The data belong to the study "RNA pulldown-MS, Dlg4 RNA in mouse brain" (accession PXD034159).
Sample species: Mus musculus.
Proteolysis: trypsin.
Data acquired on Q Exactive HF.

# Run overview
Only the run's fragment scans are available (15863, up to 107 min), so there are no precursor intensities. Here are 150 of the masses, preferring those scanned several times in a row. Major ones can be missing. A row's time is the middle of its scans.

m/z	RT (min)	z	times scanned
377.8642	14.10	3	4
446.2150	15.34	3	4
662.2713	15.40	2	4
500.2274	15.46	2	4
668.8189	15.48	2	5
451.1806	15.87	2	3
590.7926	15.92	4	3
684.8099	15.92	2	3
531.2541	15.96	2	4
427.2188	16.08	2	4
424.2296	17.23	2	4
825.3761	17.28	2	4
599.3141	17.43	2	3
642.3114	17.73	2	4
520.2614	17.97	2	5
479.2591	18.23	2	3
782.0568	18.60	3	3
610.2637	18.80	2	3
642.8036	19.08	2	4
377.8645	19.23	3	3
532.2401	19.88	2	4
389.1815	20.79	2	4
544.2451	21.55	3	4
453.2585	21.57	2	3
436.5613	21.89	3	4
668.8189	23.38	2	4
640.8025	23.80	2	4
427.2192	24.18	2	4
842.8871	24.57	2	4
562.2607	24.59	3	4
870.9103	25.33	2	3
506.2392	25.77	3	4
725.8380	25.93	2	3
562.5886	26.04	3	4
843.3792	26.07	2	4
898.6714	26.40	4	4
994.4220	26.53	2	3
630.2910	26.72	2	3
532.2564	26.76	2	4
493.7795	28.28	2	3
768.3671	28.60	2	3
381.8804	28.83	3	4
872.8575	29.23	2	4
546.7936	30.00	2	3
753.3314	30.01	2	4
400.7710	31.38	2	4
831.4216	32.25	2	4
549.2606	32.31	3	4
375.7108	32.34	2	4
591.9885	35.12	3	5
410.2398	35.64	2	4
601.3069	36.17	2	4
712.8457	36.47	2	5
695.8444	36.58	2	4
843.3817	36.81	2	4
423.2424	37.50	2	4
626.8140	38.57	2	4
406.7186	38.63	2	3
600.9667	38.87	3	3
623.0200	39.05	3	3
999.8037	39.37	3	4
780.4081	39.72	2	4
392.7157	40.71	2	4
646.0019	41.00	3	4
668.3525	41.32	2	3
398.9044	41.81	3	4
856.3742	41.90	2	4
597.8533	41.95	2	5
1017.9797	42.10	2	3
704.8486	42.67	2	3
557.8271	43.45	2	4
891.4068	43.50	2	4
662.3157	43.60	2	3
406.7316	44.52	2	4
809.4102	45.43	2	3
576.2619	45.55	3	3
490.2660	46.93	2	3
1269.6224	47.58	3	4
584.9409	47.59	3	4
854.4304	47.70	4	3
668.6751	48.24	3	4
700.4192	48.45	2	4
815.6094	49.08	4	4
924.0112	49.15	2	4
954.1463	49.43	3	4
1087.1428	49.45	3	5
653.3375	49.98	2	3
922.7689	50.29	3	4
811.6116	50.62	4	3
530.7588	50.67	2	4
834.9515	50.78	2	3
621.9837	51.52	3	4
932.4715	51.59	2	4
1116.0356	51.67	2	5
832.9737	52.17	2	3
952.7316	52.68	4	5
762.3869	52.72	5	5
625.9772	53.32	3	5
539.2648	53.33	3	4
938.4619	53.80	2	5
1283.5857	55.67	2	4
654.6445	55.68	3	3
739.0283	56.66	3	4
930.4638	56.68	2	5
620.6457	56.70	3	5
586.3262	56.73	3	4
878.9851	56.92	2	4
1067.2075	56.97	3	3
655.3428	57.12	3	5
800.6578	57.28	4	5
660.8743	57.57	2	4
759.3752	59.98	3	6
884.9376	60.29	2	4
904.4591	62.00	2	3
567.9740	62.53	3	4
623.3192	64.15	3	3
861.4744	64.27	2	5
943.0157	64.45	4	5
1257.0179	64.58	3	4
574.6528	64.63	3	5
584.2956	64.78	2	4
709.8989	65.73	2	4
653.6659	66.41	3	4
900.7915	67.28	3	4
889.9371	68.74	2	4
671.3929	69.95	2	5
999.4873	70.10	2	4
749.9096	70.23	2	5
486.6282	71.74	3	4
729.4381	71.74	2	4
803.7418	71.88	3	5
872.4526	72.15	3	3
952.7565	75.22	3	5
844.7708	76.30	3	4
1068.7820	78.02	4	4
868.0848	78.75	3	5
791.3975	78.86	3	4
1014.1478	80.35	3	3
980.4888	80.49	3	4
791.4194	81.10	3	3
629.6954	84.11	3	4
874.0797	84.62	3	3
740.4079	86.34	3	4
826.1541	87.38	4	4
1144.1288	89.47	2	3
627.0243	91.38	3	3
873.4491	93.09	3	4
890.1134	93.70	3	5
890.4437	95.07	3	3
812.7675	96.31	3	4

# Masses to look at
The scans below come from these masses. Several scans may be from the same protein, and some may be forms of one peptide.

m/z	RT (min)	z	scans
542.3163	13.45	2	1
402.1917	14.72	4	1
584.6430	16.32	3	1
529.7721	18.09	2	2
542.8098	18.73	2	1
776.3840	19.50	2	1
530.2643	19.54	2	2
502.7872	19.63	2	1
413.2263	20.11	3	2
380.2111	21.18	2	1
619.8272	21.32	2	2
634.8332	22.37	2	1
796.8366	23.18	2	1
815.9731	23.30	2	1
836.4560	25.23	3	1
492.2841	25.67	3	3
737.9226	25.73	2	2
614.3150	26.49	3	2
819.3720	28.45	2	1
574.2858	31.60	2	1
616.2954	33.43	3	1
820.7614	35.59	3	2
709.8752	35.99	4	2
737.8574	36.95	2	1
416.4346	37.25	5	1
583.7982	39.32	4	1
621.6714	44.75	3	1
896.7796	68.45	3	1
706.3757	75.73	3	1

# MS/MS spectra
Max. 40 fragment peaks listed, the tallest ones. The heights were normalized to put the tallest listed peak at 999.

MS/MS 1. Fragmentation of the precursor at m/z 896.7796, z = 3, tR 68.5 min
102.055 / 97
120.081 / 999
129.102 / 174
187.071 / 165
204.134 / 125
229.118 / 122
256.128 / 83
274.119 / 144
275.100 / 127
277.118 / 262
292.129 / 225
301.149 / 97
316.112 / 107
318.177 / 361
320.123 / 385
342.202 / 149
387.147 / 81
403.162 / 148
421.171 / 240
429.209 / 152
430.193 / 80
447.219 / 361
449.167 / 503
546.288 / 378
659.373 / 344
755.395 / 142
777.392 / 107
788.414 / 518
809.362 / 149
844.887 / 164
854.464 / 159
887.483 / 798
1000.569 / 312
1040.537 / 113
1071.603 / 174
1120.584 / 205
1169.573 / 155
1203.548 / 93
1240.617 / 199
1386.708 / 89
What it could be: none found

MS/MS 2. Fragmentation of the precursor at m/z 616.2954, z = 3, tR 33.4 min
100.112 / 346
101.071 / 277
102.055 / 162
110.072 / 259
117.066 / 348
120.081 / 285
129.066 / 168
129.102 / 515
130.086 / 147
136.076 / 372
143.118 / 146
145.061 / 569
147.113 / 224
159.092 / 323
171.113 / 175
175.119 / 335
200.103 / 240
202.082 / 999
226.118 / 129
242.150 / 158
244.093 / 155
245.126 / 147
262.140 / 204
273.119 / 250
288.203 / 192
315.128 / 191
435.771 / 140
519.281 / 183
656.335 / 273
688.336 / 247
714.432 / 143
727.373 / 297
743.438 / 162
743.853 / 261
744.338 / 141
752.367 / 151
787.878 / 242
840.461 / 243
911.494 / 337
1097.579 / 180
What it could be:
- SGGAAQDYWALAHKEDK	99%
Labelled peaks: 101.071 is imm. Q; 102.055 is imm. E; 110.072 is imm. H; 117.066 is a2+; 129.066 is internal GA; 129.102 is y1-H2O+; 130.086 is y1-NH3+; 136.076 is imm. Y; 145.061 is b2+; 147.113 is y1+; 159.092 is imm. W; 200.103 is internal AQ; 202.082 is b3+; 244.093 is internal QD; 245.126 is a4+; 262.140 is y2+; 273.119 is b4+; 315.128 is internal AQD; 519.281 is y4+; 656.335 is y5+; 688.336 is y11++; 727.373 is y6+; 743.853 is y12-NH3++; 752.367 is y12++; 787.878 is y13++; 840.461 is y7+; 911.494 is y8+; 1097.579 is y9+

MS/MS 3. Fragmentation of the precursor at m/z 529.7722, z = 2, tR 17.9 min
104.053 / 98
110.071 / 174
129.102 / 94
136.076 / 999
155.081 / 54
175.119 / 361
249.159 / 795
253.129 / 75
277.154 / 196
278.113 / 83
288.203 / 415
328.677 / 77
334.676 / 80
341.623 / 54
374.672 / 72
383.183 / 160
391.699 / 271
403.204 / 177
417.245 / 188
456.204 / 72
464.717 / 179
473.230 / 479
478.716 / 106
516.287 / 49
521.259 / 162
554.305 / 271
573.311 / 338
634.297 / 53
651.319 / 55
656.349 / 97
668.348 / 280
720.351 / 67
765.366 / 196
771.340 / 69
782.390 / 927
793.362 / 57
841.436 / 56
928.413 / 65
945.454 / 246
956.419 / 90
What it could be:
- LYNNHEIR	99%
Labelled peaks: 110.071 is imm. H; 136.076 is imm. Y; 175.119 is y1+; 249.159 is a2+; 277.154 is b2+; 278.113 is internal YN; 288.203 is y2+; 334.676 is y5++; 383.183 is y6-NH3++; 391.699 is y6++; 417.245 is y3+; 464.717 is y7-NH3++; 473.230 is y7++; 521.259 is parent-NH3++; 554.305 is y4+; 651.319 is y5-NH3+; 668.348 is y5+; 765.366 is y6-NH3+; 771.340 is b6+; 782.390 is y6+; 945.454 is y7+

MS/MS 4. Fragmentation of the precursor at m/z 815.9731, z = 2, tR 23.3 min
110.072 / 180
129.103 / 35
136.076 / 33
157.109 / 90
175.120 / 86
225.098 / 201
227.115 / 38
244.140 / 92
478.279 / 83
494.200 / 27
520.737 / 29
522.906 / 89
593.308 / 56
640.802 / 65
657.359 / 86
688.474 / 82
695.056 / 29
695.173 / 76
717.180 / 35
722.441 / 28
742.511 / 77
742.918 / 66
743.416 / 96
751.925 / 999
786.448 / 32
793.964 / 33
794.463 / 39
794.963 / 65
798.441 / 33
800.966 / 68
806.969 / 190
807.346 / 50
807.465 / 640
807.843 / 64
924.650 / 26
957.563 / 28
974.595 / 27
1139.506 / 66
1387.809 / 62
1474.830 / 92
What it could be:
- RSPVPARPLPPTSQK	90%
Labelled peaks: 129.103 is y1-H2O+; 227.115 is b2-NH3+; 244.140 is b2+; 657.359 is y6+; 742.918 is b14++; 743.416 is b14++ isotope; 806.969 is parent-H2O++; 807.465 is parent-NH3++; 957.563 is b9-NH3+; 974.595 is b9+; 1387.809 is y13+; 1474.830 is y14+

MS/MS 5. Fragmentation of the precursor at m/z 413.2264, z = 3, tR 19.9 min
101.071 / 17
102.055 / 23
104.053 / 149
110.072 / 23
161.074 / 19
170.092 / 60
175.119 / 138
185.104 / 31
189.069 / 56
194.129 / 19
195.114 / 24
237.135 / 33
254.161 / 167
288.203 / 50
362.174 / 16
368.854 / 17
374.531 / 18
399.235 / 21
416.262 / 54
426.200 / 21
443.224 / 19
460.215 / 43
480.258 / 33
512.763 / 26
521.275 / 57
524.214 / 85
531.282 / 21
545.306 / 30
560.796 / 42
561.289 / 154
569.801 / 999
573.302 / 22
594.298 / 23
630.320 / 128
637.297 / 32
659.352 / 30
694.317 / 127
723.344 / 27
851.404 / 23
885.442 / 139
What it could be:
- VPRPENEQLR	99%
Labelled peaks: 101.071 is imm. Q; 102.055 is imm. E; 175.119 is y1+; 254.161 is internal PR; 288.203 is y2+; 399.235 is y3-NH3+; 416.262 is y3+; 443.224 is y7++; 480.258 is internal PRPE; 512.763 is y8-NH3++; 521.275 is y8++; 545.306 is y4+; 560.796 is y9-H2O++; 561.289 is y9-NH3++; 569.801 is y9++; 594.298 is internal PRPEN; 659.352 is y5+; 723.344 is internal PRPENE; 885.442 is y7+

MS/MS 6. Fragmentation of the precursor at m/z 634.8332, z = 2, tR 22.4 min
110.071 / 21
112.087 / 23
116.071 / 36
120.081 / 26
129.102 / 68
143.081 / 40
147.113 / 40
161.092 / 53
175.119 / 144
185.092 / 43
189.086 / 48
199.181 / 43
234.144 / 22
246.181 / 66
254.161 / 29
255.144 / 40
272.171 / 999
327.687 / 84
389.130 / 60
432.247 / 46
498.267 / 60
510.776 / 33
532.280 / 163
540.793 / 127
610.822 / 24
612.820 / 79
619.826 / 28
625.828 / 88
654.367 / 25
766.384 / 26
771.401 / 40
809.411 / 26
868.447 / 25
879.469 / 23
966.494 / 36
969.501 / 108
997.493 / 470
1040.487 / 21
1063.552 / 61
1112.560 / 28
What it could be:
- STPSLERPEPR	99%
Labelled peaks: 112.087 is imm. R-NH3; 161.092 is a2+; 175.119 is y1+; 185.092 is internal PS; 189.086 is b2+; 254.161 is y2-H2O+; 255.144 is y2-NH3+; 272.171 is y2+; 327.687 is y5++; 498.267 is y4+; 532.280 is y9-NH3++; 540.793 is y9++; 625.828 is parent-H2O++; 654.367 is y5+; 766.384 is y6-NH3+; 771.401 is b7+; 868.447 is b8+; 879.469 is y7-NH3+; 966.494 is y8-NH3+; 969.501 is a9+; 997.493 is b9+; 1063.552 is y9-NH3+

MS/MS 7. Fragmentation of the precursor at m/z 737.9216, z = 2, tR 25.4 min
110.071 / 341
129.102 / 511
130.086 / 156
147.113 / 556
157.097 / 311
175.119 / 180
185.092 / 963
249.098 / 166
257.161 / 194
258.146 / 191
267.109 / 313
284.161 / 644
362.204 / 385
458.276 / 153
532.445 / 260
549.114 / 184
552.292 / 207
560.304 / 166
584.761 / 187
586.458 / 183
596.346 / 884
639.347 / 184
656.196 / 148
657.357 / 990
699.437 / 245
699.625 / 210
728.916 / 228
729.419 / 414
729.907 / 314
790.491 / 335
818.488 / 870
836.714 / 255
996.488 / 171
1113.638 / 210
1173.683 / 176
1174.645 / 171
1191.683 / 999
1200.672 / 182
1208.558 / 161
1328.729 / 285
What it could be:
- SPVPARPLPPTSQK	99%
Labelled peaks: 129.102 is y1-H2O+; 130.086 is y1-NH3+; 147.113 is y1+; 157.097 is a2+; 185.092 is b2+; 257.161 is y2-H2O+; 258.146 is y2-NH3+; 284.161 is b3+; 362.204 is y3+; 458.276 is b9++; 560.304 is y5+; 596.346 is y11++; 639.347 is y6-H2O+; 657.357 is y6+; 728.916 is parent-H2O++; 790.491 is a8+; 818.488 is b8+; 1113.638 is b11+; 1173.683 is y11-H2O+; 1191.683 is y11+; 1200.672 is b12+; 1328.729 is b13+

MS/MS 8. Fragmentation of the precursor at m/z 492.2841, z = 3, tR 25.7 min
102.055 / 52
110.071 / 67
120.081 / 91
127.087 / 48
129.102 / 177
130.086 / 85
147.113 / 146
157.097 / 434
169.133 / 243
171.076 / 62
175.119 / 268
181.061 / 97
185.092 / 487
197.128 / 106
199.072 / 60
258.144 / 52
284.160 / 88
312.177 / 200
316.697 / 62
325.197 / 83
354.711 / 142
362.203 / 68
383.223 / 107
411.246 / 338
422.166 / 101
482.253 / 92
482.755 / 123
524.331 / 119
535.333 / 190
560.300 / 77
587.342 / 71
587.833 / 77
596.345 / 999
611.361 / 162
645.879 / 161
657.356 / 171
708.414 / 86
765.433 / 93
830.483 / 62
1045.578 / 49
The same neutral mass as scan 7, in a different charge state and at about the same time. The peaks in common include that scan's b2+, b3+, y1+, y3+, y5+, y6+ and y11++.
What it could be:
- SPVPARPLPPTSQK	90%
Labelled peaks: 129.102 is y1-H2O+; 130.086 is y1-NH3+; 147.113 is y1+; 157.097 is a2+; 169.133 is internal PV-CO; 185.092 is b2+; 197.128 is internal PV; 258.144 is y2-NH3+; 284.160 is b3+; 325.197 is internal PAR; 362.203 is y3+; 535.333 is internal PARPL; 560.300 is y5+; 587.342 is y11-H2O++; 587.833 is y11-NH3++; 596.345 is y11++; 645.879 is y12++; 657.356 is y6+

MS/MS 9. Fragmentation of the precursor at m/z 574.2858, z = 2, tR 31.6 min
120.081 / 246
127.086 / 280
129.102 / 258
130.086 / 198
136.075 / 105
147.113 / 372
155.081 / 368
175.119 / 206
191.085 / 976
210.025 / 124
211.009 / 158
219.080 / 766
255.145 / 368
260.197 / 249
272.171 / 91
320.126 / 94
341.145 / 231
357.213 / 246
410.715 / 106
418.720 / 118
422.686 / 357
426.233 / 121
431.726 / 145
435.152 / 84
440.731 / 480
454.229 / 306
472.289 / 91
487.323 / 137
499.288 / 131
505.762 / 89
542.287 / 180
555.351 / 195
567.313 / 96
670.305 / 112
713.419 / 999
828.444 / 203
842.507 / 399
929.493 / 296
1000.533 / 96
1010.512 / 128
What it could be:
- M(+15.99)ATDPENIIK	99%
Labelled peaks: 129.102 is y1-H2O+; 130.086 is y1-NH3+; 147.113 is y1+; 155.081 is b2-CH4SO+; 191.085 is a2+; 219.080 is b2+; 260.197 is y2+; 320.126 is b3+; 341.145 is internal PEN; 357.213 is y6++; 435.152 is b4+; 454.229 is internal PENI; 487.323 is y4+; 542.287 is parent-CH4SO++; 567.313 is internal PENII; 713.419 is y6+; 828.444 is y7+; 929.493 is y8+; 1000.533 is y9+

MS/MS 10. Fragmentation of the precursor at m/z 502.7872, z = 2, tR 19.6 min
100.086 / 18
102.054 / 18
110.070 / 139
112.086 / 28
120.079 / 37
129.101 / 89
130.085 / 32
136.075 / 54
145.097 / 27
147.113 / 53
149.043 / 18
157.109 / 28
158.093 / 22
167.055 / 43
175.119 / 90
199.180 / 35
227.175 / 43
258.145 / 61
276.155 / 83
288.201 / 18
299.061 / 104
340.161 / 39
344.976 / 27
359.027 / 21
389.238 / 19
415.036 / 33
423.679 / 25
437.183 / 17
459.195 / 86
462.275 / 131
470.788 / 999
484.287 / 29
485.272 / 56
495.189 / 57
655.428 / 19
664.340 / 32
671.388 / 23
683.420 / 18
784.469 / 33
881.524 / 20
What it could be:
- RIVLSNM(+15.99)R	90%
Labelled peaks: 112.086 is imm. R-NH3; 157.109 is y1-H2O+; 158.093 is y1-NH3+; 175.119 is y1+; 470.788 is parent-CH4SO++; 655.428 is a6+; 671.388 is y6-CH4SO+; 683.420 is b6+; 784.469 is y7-CH4SO+

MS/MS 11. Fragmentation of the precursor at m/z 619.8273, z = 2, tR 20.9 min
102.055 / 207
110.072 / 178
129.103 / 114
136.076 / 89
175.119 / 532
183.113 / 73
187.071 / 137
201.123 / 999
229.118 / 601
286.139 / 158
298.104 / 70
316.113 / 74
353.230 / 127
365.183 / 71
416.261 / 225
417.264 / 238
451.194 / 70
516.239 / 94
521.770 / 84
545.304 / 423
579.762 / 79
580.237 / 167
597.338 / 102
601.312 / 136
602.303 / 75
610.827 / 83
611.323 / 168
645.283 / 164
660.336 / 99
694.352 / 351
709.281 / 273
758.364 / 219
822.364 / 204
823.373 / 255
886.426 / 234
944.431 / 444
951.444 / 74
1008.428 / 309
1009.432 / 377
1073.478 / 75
Relative to scan 5, this peptide measures about 0.98 Da heavier. Recurring here: scan 5's y1+, y3+ and y4+. Moved by the same mass, divided by the ion's charge: that scan's y5+ to 660.336, y7+ to 886.426, y8++ to 521.770.
What it could be:
- VPRPEN(+0.98)EQLR	99%
Labelled peaks: 102.055 is imm. E; 175.119 is y1+; 353.230 is b3+; 416.261 is y3+; 521.770 is y8++; 545.304 is y4+; 610.827 is parent-H2O++; 660.336 is y5+; 694.352 is b6+; 886.426 is y7+; 951.444 is b8+

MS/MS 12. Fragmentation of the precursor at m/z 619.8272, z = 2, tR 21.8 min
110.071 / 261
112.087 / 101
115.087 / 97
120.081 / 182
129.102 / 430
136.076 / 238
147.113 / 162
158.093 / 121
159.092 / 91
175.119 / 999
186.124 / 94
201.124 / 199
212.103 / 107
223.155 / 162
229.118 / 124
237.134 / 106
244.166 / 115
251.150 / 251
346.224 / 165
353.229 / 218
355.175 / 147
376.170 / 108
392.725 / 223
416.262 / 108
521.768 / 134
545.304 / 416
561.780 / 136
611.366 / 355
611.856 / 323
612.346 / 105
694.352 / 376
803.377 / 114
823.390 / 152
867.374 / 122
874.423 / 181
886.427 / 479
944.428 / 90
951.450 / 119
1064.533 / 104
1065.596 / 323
Same precursor as scan 11. Shared peaks include that scan's b3+, b6+, b8+, y1+, y3+, y4+, y7+ and y8++.
What it could be:
- VPRPEN(+0.98)EQLR	99%
Labelled peaks: 112.087 is imm. R-NH3; 158.093 is y1-NH3+; 175.119 is y1+; 353.229 is b3+; 416.262 is y3+; 521.768 is y8++; 545.304 is y4+; 561.780 is y9-NH3++; 694.352 is b6+; 823.390 is b7+; 886.427 is y7+; 951.450 is b8+; 1064.533 is b9+

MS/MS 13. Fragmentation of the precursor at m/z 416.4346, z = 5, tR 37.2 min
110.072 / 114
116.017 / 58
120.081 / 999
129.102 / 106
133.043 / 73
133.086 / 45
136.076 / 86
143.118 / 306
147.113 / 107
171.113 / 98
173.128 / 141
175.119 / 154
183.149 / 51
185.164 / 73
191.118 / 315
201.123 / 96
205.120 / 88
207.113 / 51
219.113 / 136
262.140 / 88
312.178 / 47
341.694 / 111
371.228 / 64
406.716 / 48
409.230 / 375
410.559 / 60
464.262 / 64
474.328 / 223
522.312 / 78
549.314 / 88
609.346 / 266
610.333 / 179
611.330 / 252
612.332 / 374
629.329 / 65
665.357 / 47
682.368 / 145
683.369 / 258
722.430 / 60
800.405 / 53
What it could be:
- KPIGSLHHGLGC(+57.02)VLSLPHR	99%
Labelled peaks: 110.072 is imm. H; 133.043 is imm. C(cam); 175.119 is y1+; 205.120 is y3++; 312.178 is y2+; 371.228 is internal IGSL; 409.230 is y3+; 464.262 is b9++; 522.312 is y4+; 549.314 is b11++; 609.346 is y5+; 629.329 is b12++; 722.430 is y6+

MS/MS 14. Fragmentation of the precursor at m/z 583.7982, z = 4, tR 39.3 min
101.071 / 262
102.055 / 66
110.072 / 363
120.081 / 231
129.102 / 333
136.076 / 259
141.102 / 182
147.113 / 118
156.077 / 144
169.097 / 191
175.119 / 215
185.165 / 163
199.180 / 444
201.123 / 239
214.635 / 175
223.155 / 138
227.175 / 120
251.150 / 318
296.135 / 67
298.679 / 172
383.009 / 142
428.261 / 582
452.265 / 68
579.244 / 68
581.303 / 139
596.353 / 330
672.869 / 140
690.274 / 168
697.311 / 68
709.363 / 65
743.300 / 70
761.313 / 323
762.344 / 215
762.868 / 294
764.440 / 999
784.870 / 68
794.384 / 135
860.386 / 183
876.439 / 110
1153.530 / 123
What it could be:
- SPTM(+15.99)EQAVQTASAHLPAPAPVGR	90%
Labelled peaks: 101.071 is imm. Q; 102.055 is imm. E; 110.072 is imm. H; 141.102 is internal PA-CO; 169.097 is internal PA; 175.119 is y1+; 214.635 is y4++; 223.155 is internal HL-CO; 251.150 is internal HL; 296.135 is internal SAH; 298.679 is y6++; 428.261 is y4+; 596.353 is y6+; 672.869 is y14++; 690.274 is b6+; 697.311 is b7-CH4SO+; 743.300 is b7-H2O+; 761.313 is b7+; 764.440 is y8+; 784.870 is b15++; 860.386 is b8+

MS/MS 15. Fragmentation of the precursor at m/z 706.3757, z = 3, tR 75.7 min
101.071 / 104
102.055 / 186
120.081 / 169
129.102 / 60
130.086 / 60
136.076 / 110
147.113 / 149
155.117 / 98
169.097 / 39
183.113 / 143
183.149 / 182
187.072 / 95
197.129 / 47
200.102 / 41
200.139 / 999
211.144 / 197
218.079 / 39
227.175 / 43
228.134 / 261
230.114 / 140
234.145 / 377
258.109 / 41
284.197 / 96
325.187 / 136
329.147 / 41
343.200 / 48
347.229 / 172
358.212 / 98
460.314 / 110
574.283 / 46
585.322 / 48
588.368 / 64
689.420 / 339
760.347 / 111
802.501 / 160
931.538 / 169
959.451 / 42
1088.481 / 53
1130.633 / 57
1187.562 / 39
What it could be:
- NLPLFSEGEAQELTQILSK	99%
Labelled peaks: 101.071 is imm. Q; 102.055 is imm. E; 120.081 is imm. F; 129.102 is y1-H2O+; 130.086 is y1-NH3+; 147.113 is y1+; 183.149 is internal LP-CO; 187.072 is internal EG; 200.102 is internal AQ; 200.139 is a2+; 211.144 is internal LP; 227.175 is internal IL; 228.134 is b2+; 230.114 is internal TQ; 234.145 is y2+; 258.109 is internal QE; 325.187 is b3+; 329.147 is internal EAQ; 343.200 is internal LTQ; 347.229 is y3+; 358.212 is internal PLF; 460.314 is y4+; 574.283 is internal PLFSE; 588.368 is y5+; 689.420 is y6+; 802.501 is y7+; 931.538 is y8+; 1130.633 is y10+

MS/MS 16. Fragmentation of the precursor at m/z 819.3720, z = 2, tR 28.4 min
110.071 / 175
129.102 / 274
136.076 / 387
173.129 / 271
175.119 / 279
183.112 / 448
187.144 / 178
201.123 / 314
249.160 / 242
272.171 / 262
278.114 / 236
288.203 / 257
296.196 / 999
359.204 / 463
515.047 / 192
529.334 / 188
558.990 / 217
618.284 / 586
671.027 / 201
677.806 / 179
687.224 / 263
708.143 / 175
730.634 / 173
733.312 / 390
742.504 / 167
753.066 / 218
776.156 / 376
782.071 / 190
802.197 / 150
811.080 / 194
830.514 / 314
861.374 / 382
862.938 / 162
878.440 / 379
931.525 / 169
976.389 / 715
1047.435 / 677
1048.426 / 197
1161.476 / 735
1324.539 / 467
What it could be:
- VTLYNADQDGSDSPR	99%
Labelled peaks: 136.076 is imm. Y; 173.129 is a2+; 175.119 is y1+; 183.112 is b2-H2O+; 201.123 is b2+; 272.171 is y2+; 278.114 is internal YN; 296.196 is b3-H2O+; 359.204 is y3+; 618.284 is y6+; 733.312 is y7+; 861.374 is y8+; 976.389 is y9+; 1047.435 is y10+; 1161.476 is y11+; 1324.539 is y12+

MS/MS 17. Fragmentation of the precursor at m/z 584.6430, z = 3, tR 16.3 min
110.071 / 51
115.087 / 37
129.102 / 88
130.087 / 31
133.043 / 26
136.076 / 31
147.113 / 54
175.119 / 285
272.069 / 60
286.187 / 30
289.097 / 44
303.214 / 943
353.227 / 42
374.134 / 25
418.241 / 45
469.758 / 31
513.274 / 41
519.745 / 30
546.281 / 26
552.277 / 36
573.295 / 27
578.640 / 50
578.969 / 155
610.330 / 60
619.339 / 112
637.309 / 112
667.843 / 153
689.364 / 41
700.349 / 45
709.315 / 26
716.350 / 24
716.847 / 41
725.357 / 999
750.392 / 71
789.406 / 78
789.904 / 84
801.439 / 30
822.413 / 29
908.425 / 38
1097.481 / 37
What it could be:
- VPRPENEQLRN(+0.98)DKR	99%
Labelled peaks: 175.119 is y1+; 286.187 is y2-NH3+; 303.214 is y2+; 353.227 is b3+; 418.241 is y3+; 513.274 is internal QLRN(+0.98); 578.640 is parent-H2O+++; 578.969 is parent-NH3+++; 610.330 is b10++; 667.843 is b11++; 689.364 is y5+; 700.349 is y11++; 716.350 is b12-H2O++; 716.847 is b12-NH3++; 725.357 is b12++; 789.406 is b13++; 789.904 is b13++ isotope; 822.413 is b7+

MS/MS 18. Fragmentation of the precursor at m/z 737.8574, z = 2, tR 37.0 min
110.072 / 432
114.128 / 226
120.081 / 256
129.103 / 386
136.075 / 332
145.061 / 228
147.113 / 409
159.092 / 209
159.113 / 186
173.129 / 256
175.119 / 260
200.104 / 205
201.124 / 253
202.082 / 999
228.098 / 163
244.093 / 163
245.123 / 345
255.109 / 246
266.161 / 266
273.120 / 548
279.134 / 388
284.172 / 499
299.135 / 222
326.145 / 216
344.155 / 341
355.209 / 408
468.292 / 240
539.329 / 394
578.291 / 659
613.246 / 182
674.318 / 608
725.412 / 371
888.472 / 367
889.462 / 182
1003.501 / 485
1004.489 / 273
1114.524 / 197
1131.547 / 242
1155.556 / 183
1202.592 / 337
Against scan 2, the neutral mass is about 372.16 Da lighter. The peaks in common include that scan's b2+, b3+, b4+ and y1+. Shifted by that mass: scan 2's y5+ to 284.172 (y2+ here), y6+ to 355.209 (y3+ here), y7+ to 468.292 (y4+ here), y8+ to 539.329 (y5+ here), y9+ to 725.412 (y6+ here).
What it could be:
- SGGAAQDYWALAHK	99%
Labelled peaks: 110.072 is imm. H; 129.103 is y1-H2O+; 136.075 is imm. Y; 145.061 is b2+; 147.113 is y1+; 159.092 is imm. W; 200.104 is internal AQ; 202.082 is b3+; 244.093 is internal QD; 245.123 is a4+; 255.109 is b4-H2O+; 266.161 is y2-H2O+; 273.120 is b4+; 284.172 is y2+; 326.145 is b5-H2O+; 344.155 is b5+; 355.209 is y3+; 468.292 is y4+; 539.329 is y5+; 725.412 is y6+; 888.472 is y7+; 1003.501 is y8+; 1114.524 is y9-NH3+; 1131.547 is y9+; 1202.592 is y10+

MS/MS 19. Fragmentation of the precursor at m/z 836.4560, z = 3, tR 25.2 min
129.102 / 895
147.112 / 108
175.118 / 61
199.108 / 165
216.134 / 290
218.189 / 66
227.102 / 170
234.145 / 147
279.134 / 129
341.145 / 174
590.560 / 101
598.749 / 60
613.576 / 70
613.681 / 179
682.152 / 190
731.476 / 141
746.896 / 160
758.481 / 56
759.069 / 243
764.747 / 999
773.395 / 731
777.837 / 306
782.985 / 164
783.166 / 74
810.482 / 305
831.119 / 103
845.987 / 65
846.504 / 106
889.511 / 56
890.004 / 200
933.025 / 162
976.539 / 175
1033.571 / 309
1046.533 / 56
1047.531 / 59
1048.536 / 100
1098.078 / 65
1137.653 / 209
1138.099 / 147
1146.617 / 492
What it could be:
- SKPENSSSAPTGVKPVRPGAAAALSK	90%
Labelled peaks: 129.102 is y1-H2O+; 147.112 is y1+; 199.108 is b2-NH3+; 216.134 is b2+; 234.145 is y2+; 341.145 is internal PEN; 764.747 is y24+++; 810.482 is y17++; 845.987 is y18++; 889.511 is y19++; 933.025 is y20++; 976.539 is y21++; 1033.571 is y22++; 1098.078 is y23++; 1137.653 is y12+; 1138.099 is y24-NH3++; 1146.617 is y24++

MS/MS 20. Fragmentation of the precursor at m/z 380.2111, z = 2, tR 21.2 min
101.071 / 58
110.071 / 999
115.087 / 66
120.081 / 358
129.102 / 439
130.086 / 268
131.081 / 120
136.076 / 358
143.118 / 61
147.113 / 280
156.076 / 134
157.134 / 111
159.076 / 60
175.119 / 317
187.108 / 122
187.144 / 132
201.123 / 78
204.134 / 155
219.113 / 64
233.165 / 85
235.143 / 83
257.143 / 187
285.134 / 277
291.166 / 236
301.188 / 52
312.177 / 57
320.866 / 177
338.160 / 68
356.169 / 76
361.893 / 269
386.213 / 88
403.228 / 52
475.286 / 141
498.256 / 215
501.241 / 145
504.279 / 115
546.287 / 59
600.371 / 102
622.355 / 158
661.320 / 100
What it could be:
- HFALSGK	99%
Labelled peaks: 110.071 is imm. H; 120.081 is imm. F; 129.102 is y1-H2O+; 130.086 is y1-NH3+; 147.113 is y1+; 187.108 is y2-NH3+; 201.123 is internal LS; 204.134 is y2+; 219.113 is internal FA; 285.134 is b2+; 291.166 is y3+; 338.160 is b3-H2O+; 356.169 is b3+; 475.286 is y5+; 622.355 is y6+

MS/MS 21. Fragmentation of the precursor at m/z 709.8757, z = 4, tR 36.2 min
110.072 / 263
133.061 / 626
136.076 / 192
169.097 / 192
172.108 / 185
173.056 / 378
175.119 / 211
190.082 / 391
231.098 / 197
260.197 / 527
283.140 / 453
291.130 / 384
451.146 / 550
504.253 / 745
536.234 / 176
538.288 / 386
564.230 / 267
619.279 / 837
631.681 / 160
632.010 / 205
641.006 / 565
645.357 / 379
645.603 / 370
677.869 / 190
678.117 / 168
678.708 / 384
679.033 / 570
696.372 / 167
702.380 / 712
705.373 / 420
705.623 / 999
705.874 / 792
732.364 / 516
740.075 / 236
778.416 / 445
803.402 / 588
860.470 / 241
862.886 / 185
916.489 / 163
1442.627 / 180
What it could be:
- EEPELRPRPPRPLESHLAIN(+0.98)GSANR	90%
Labelled peaks: 110.072 is imm. H; 173.056 is internal N(+0.98)G; 175.119 is y1+; 231.098 is a2+; 504.253 is y5+; 619.279 is y6+; 641.006 is b16+++; 645.357 is y23++++; 645.603 is y23++++ isotope; 678.708 is b17+++; 702.380 is b18+++; 705.373 is parent-H2O++++; 705.623 is parent-NH3++++; 705.874 is parent-NH3++++ isotope; 732.364 is y7+; 740.075 is b19+++; 778.416 is b20+++; 803.402 is y8+; 916.489 is y9+

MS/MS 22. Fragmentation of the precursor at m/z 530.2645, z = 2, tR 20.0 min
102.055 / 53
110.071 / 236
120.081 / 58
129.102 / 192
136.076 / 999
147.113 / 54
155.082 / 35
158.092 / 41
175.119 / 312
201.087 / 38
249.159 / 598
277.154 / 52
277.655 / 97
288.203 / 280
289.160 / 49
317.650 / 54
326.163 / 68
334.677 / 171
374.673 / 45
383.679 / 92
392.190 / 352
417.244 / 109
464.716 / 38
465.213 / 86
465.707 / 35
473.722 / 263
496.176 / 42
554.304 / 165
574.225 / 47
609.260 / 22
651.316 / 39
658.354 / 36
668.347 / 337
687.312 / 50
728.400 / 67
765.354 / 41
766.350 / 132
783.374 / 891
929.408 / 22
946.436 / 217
Compared with scan 3, the neutral mass is about 0.98 Da heavier. The peaks in common include scan 3's b2+, y1+, y2+, y3+, y4+, y5+ and y5++. Moved by the same mass, divided by the ion's charge: that scan's y6+ to 783.374, y6++ to 392.190, y7+ to 946.436, y7++ to 473.722.
What it could be:
- LYN(+0.98)NHEIR	99%
Labelled peaks: 102.055 is imm. E; 110.071 is imm. H; 136.076 is imm. Y; 158.092 is y1-NH3+; 175.119 is y1+; 249.159 is a2+; 277.154 is b2+; 277.655 is y4++; 288.203 is y2+; 326.163 is y5-NH3++; 334.677 is y5++; 383.679 is y6-NH3++; 392.190 is y6++; 417.244 is y3+; 464.716 is y7-H2O++; 465.213 is y7-NH3++; 473.722 is y7++; 496.176 is internal N(+0.98)NHE; 554.304 is y4+; 651.316 is y5-NH3+; 668.347 is y5+; 766.350 is y6-NH3+; 783.374 is y6+; 929.408 is y7-NH3+; 946.436 is y7+

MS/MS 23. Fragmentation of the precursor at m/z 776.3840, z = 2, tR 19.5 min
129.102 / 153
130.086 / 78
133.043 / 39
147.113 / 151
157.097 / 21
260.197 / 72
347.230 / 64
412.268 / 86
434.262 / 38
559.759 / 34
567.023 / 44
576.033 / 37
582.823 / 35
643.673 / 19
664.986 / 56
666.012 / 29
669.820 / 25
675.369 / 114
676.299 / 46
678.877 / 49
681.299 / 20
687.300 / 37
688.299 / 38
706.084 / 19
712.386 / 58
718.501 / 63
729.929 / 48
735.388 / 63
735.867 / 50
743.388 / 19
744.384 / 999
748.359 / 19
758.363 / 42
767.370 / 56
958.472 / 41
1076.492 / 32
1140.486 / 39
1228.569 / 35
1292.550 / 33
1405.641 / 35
What it could be:
- GVVRPSM(+15.99)SQC(+57.02)SSLK	99%
Labelled peaks: 129.102 is a2+; 130.086 is y1-NH3+; 133.043 is imm. C(cam); 147.113 is y1+; 157.097 is b2+; 260.197 is y2+; 347.230 is y3+; 412.268 is b4+; 434.262 is y4+; 559.759 is b10++; 743.388 is b7+; 744.384 is parent-CH4SO++; 767.370 is parent-H2O++; 958.472 is b9+; 1140.486 is y10+; 1228.569 is b12-CH4SO+; 1405.641 is b13+

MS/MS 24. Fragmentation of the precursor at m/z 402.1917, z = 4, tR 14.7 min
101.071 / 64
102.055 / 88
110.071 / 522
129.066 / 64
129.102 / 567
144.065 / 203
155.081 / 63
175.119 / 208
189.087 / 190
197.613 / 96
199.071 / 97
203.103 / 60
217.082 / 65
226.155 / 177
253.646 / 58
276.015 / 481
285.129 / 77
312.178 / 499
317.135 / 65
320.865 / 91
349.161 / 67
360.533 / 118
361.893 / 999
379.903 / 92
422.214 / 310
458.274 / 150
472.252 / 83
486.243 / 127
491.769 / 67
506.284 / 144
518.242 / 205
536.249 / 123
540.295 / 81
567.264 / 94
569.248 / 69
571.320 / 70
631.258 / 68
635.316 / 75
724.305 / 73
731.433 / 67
What it could be:
- DTEPKPGLHGM(+15.99)DHR	90%
Labelled peaks: 102.055 is imm. E; 110.071 is imm. H; 175.119 is y1+; 189.087 is a2+; 199.071 is b2-H2O+; 217.082 is b2+; 312.178 is y2+; 486.243 is y9-CH4SO++; 518.242 is y9++; 567.264 is y5-CH4SO+; 631.258 is y5+

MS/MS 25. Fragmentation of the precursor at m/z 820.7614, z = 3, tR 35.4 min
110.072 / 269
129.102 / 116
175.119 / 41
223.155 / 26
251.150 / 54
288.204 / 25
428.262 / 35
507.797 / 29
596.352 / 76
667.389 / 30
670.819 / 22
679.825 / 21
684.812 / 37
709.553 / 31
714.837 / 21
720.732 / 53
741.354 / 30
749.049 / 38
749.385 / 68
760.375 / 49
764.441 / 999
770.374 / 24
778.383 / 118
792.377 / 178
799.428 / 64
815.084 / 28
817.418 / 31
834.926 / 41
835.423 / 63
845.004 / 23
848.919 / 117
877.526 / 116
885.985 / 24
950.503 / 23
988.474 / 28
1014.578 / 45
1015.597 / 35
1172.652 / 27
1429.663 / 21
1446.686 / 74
Compared with scan 14, this peptide measures about 128.10 Da heavier. The peaks in common include that scan's y1+, y4+, y6+ and y8+. Shifted by that mass, divided by the ion's charge: that scan's b8+ to 988.474 (b9+ here), b15++ to 848.919 (b16++ here).
What it could be:
- KSPTM(+15.99)EQAVQTASAHLPAPAPVGR	90%
Labelled peaks: 110.072 is imm. H; 175.119 is y1+; 223.155 is internal HL-CO; 251.150 is internal HL; 428.262 is y4+; 507.797 is y10++; 596.352 is y6+; 667.389 is y7+; 714.837 is b14-H2O++; 749.049 is y22+++; 749.385 is y22+++ isotope; 764.441 is y8+; 792.377 is b15++; 799.428 is parent-CH4SO+++; 815.084 is parent-NH3+++; 848.919 is b16++; 877.526 is y9+; 885.985 is y18++; 950.503 is y19++; 988.474 is b9+; 1014.578 is y10+; 1172.652 is y12+; 1429.663 is b14-NH3+; 1446.686 is b14+

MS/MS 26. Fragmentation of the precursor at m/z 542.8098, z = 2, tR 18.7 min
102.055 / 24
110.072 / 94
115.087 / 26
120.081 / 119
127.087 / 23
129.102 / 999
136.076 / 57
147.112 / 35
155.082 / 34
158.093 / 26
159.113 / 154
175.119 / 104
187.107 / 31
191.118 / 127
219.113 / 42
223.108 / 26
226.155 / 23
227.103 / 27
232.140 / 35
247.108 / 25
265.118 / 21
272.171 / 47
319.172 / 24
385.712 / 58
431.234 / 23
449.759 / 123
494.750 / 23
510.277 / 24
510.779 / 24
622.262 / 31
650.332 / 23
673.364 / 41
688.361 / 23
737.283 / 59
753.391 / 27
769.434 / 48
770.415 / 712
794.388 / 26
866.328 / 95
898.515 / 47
What it could be:
- SVKPQ(+0.98)LAQGR	85%
- SVKPQLAQ(+0.98)GR	10%
Localization is not certain.
Labelled peaks for the first candidate: 158.093 is y1-NH3+; 159.113 is a2+; 175.119 is y1+; 187.107 is b2+; 232.140 is y2+; 385.712 is y7++; 431.234 is y4+; 449.759 is y8++; 673.364 is y6+; 753.391 is y7-NH3+; 770.415 is y7+; 898.515 is y8+

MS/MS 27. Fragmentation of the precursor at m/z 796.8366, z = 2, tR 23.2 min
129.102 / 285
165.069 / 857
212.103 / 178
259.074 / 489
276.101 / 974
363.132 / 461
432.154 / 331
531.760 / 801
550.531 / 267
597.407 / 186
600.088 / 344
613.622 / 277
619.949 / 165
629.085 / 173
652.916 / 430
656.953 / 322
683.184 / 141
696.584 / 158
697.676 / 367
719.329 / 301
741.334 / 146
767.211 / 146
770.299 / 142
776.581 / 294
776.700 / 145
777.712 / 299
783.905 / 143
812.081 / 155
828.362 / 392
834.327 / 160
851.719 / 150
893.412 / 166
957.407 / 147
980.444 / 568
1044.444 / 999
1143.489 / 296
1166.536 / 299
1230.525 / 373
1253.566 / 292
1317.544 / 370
What it could be:
- M(+15.99)QSSVSESSFQM(+15.99)GR	99%
Labelled peaks: 212.103 is b2-CH4SO+; 259.074 is b2-NH3+; 276.101 is b2+; 363.132 is b3+; 432.154 is b4-H2O+; 741.334 is y6+; 828.362 is y7+; 834.327 is b8-H2O+; 893.412 is y8-CH4SO+; 957.407 is y8+; 980.444 is y9-CH4SO+; 1044.444 is y9+; 1143.489 is y10+; 1166.536 is y11-CH4SO+; 1230.525 is y11+; 1253.566 is y12-CH4SO+

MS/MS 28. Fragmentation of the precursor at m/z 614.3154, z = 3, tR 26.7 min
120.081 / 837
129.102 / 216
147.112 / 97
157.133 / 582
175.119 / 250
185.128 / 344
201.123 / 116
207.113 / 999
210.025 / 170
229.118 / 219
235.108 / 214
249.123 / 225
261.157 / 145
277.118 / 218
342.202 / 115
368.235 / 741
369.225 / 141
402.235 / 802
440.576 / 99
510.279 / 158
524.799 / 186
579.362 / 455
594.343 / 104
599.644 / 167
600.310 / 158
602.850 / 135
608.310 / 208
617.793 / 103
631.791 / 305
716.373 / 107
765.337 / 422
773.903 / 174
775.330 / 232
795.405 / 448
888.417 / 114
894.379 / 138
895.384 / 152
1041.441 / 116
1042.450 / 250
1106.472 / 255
What it could be:
- SFGTEDRPTDRPIPPR	90%
Labelled peaks: 120.081 is imm. F; 175.119 is y1+; 207.113 is a2+; 235.108 is b2+; 368.235 is y6++; 369.225 is y3+; 524.799 is y9++; 579.362 is y5+; 602.850 is y10++; 608.310 is parent-H2O+++; 631.791 is b11++; 716.373 is y12-NH3++; 775.330 is b7-H2O+; 795.405 is y14-NH3++; 1106.472 is b10+

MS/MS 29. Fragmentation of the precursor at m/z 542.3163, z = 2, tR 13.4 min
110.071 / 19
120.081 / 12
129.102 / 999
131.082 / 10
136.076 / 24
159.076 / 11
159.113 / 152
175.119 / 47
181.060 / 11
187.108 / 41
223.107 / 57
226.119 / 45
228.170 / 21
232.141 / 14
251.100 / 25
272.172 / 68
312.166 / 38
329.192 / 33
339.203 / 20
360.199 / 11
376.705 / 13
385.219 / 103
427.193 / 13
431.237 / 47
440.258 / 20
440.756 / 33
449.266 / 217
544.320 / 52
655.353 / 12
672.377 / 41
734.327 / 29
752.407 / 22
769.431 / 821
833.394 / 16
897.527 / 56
Relative to scan 26, this peptide measures about 0.99 Da lighter. Shared peaks include scan 26's b2+, y1+, y2+ and y4+. Moved by the same mass, divided by the ion's charge: scan 26's y6+ to 672.377, y7+ to 769.431, y7++ to 385.219, y8+ to 897.527, y8++ to 449.266.
What it could be:
- SVKPQLAQGR	99%
Labelled peaks: 159.113 is a2+; 175.119 is y1+; 187.108 is b2+; 226.119 is internal PQ; 228.170 is internal VK; 232.141 is y2+; 339.203 is internal PQL; 360.199 is y3+; 376.705 is y7-NH3++; 385.219 is y7++; 431.237 is y4+; 440.756 is y8-NH3++; 449.266 is y8++; 544.320 is y5+; 655.353 is y6-NH3+; 672.377 is y6+; 752.407 is y7-NH3+; 769.431 is y7+; 897.527 is y8+

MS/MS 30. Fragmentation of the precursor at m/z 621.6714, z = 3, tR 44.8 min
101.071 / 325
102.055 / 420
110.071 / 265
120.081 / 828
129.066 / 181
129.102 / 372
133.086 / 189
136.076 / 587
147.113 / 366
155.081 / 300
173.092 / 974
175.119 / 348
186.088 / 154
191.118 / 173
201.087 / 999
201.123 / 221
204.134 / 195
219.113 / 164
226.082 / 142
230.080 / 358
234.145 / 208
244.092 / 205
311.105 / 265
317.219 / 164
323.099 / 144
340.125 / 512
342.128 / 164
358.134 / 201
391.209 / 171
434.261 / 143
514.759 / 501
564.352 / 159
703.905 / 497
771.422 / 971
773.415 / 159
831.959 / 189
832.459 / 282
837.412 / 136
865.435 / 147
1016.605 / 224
What it could be:
- AEAGQPGHVVELQLSLSK	90%
Labelled peaks: 101.071 is imm. Q; 102.055 is imm. E; 110.071 is imm. H; 129.102 is y1-H2O+; 147.113 is y1+; 173.092 is a2+; 201.087 is b2+; 234.145 is y2+; 391.209 is internal PGHV; 434.261 is y4+; 703.905 is y13++; 831.959 is y16++; 832.459 is y16++ isotope; 1016.605 is y9+

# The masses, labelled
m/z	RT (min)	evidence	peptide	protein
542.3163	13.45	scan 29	SVKPQLAQGR	Lsm14a
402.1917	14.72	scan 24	DTEPKPGLHGM(+15.99)DHR	Iqsec1
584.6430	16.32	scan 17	VPRPENEQLRN(+0.98)DKR	Lsm14a
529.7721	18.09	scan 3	LYNNHEIR	Syncrip
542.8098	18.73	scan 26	SVKPQ(+0.98)LAQGR (site uncertain)	Lsm14a
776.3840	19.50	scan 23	GVVRPSM(+15.99)SQC(+57.02)SSLK	Iqsec1
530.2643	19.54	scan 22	LYN(+0.98)NHEIR	Syncrip
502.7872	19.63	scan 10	RIVLSNM(+15.99)R	Iqsec1
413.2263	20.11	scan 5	VPRPENEQLR	Lsm14a
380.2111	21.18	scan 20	HFALSGK	Srpk2 (or a close relative)
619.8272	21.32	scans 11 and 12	VPRPEN(+0.98)EQLR	Lsm14a
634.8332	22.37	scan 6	STPSLERPEPR	Iqsec1
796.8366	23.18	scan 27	M(+15.99)QSSVSESSFQM(+15.99)GR	Synpo2
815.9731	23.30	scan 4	RSPVPARPLPPTSQK	Lsm14a
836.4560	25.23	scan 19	SKPENSSSAPTGVKPVRPGAAAALSK	Specc1l
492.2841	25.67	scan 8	SPVPARPLPPTSQK	Lsm14a
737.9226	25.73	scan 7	SPVPARPLPPTSQK	Lsm14a
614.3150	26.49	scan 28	SFGTEDRPTDRPIPPR	Lsm14a
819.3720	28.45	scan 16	VTLYNADQDGSDSPR	Foxj3
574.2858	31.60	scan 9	M(+15.99)ATDPENIIK	Syp
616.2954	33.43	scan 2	SGGAAQDYWALAHKEDK	Iqsec1
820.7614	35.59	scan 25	KSPTM(+15.99)EQAVQTASAHLPAPAPVGR	Lsm14a
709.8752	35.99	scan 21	EEPELRPRPPRPLESHLAIN(+0.98)GSANR	Iqsec1
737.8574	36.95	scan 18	SGGAAQDYWALAHK	Iqsec1
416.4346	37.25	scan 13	KPIGSLHHGLGC(+57.02)VLSLPHR	Iqsec1
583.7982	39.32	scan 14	SPTM(+15.99)EQAVQTASAHLPAPAPVGR	Lsm14a
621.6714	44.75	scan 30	AEAGQPGHVVELQLSLSK	Synpo2
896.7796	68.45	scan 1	unlabelled	-
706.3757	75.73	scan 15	NLPLFSEGEAQELTQILSK	Snap47

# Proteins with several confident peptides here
- Scans 2, 6, 10, 13, 18, 21, 23 and 24: 8 peptides of IQ motif and SEC7 domain-containing protein 1 (Iqsec1, Q8R0S2). These scans cover residues 168-175, 276-289, 334-350, 359-369, 431-455, 731-749 and 879-892 of its 961 residues.
- Scans 4, 5, 7, 8, 11, 12, 14, 17, 25, 26, 28 and 29: 8 peptides of Protein LSM14 homolog A (Lsm14a, Q8K2F8). These scans cover residues 43-58, 172-181, 191-229 and 244-257 of its 462 residues.
- Scans 27 and 30: 2 peptides of Synaptopodin-2 (Synpo2, Q91YE8). These scans cover residues 182-199 and 538-551 of its 1087 residues.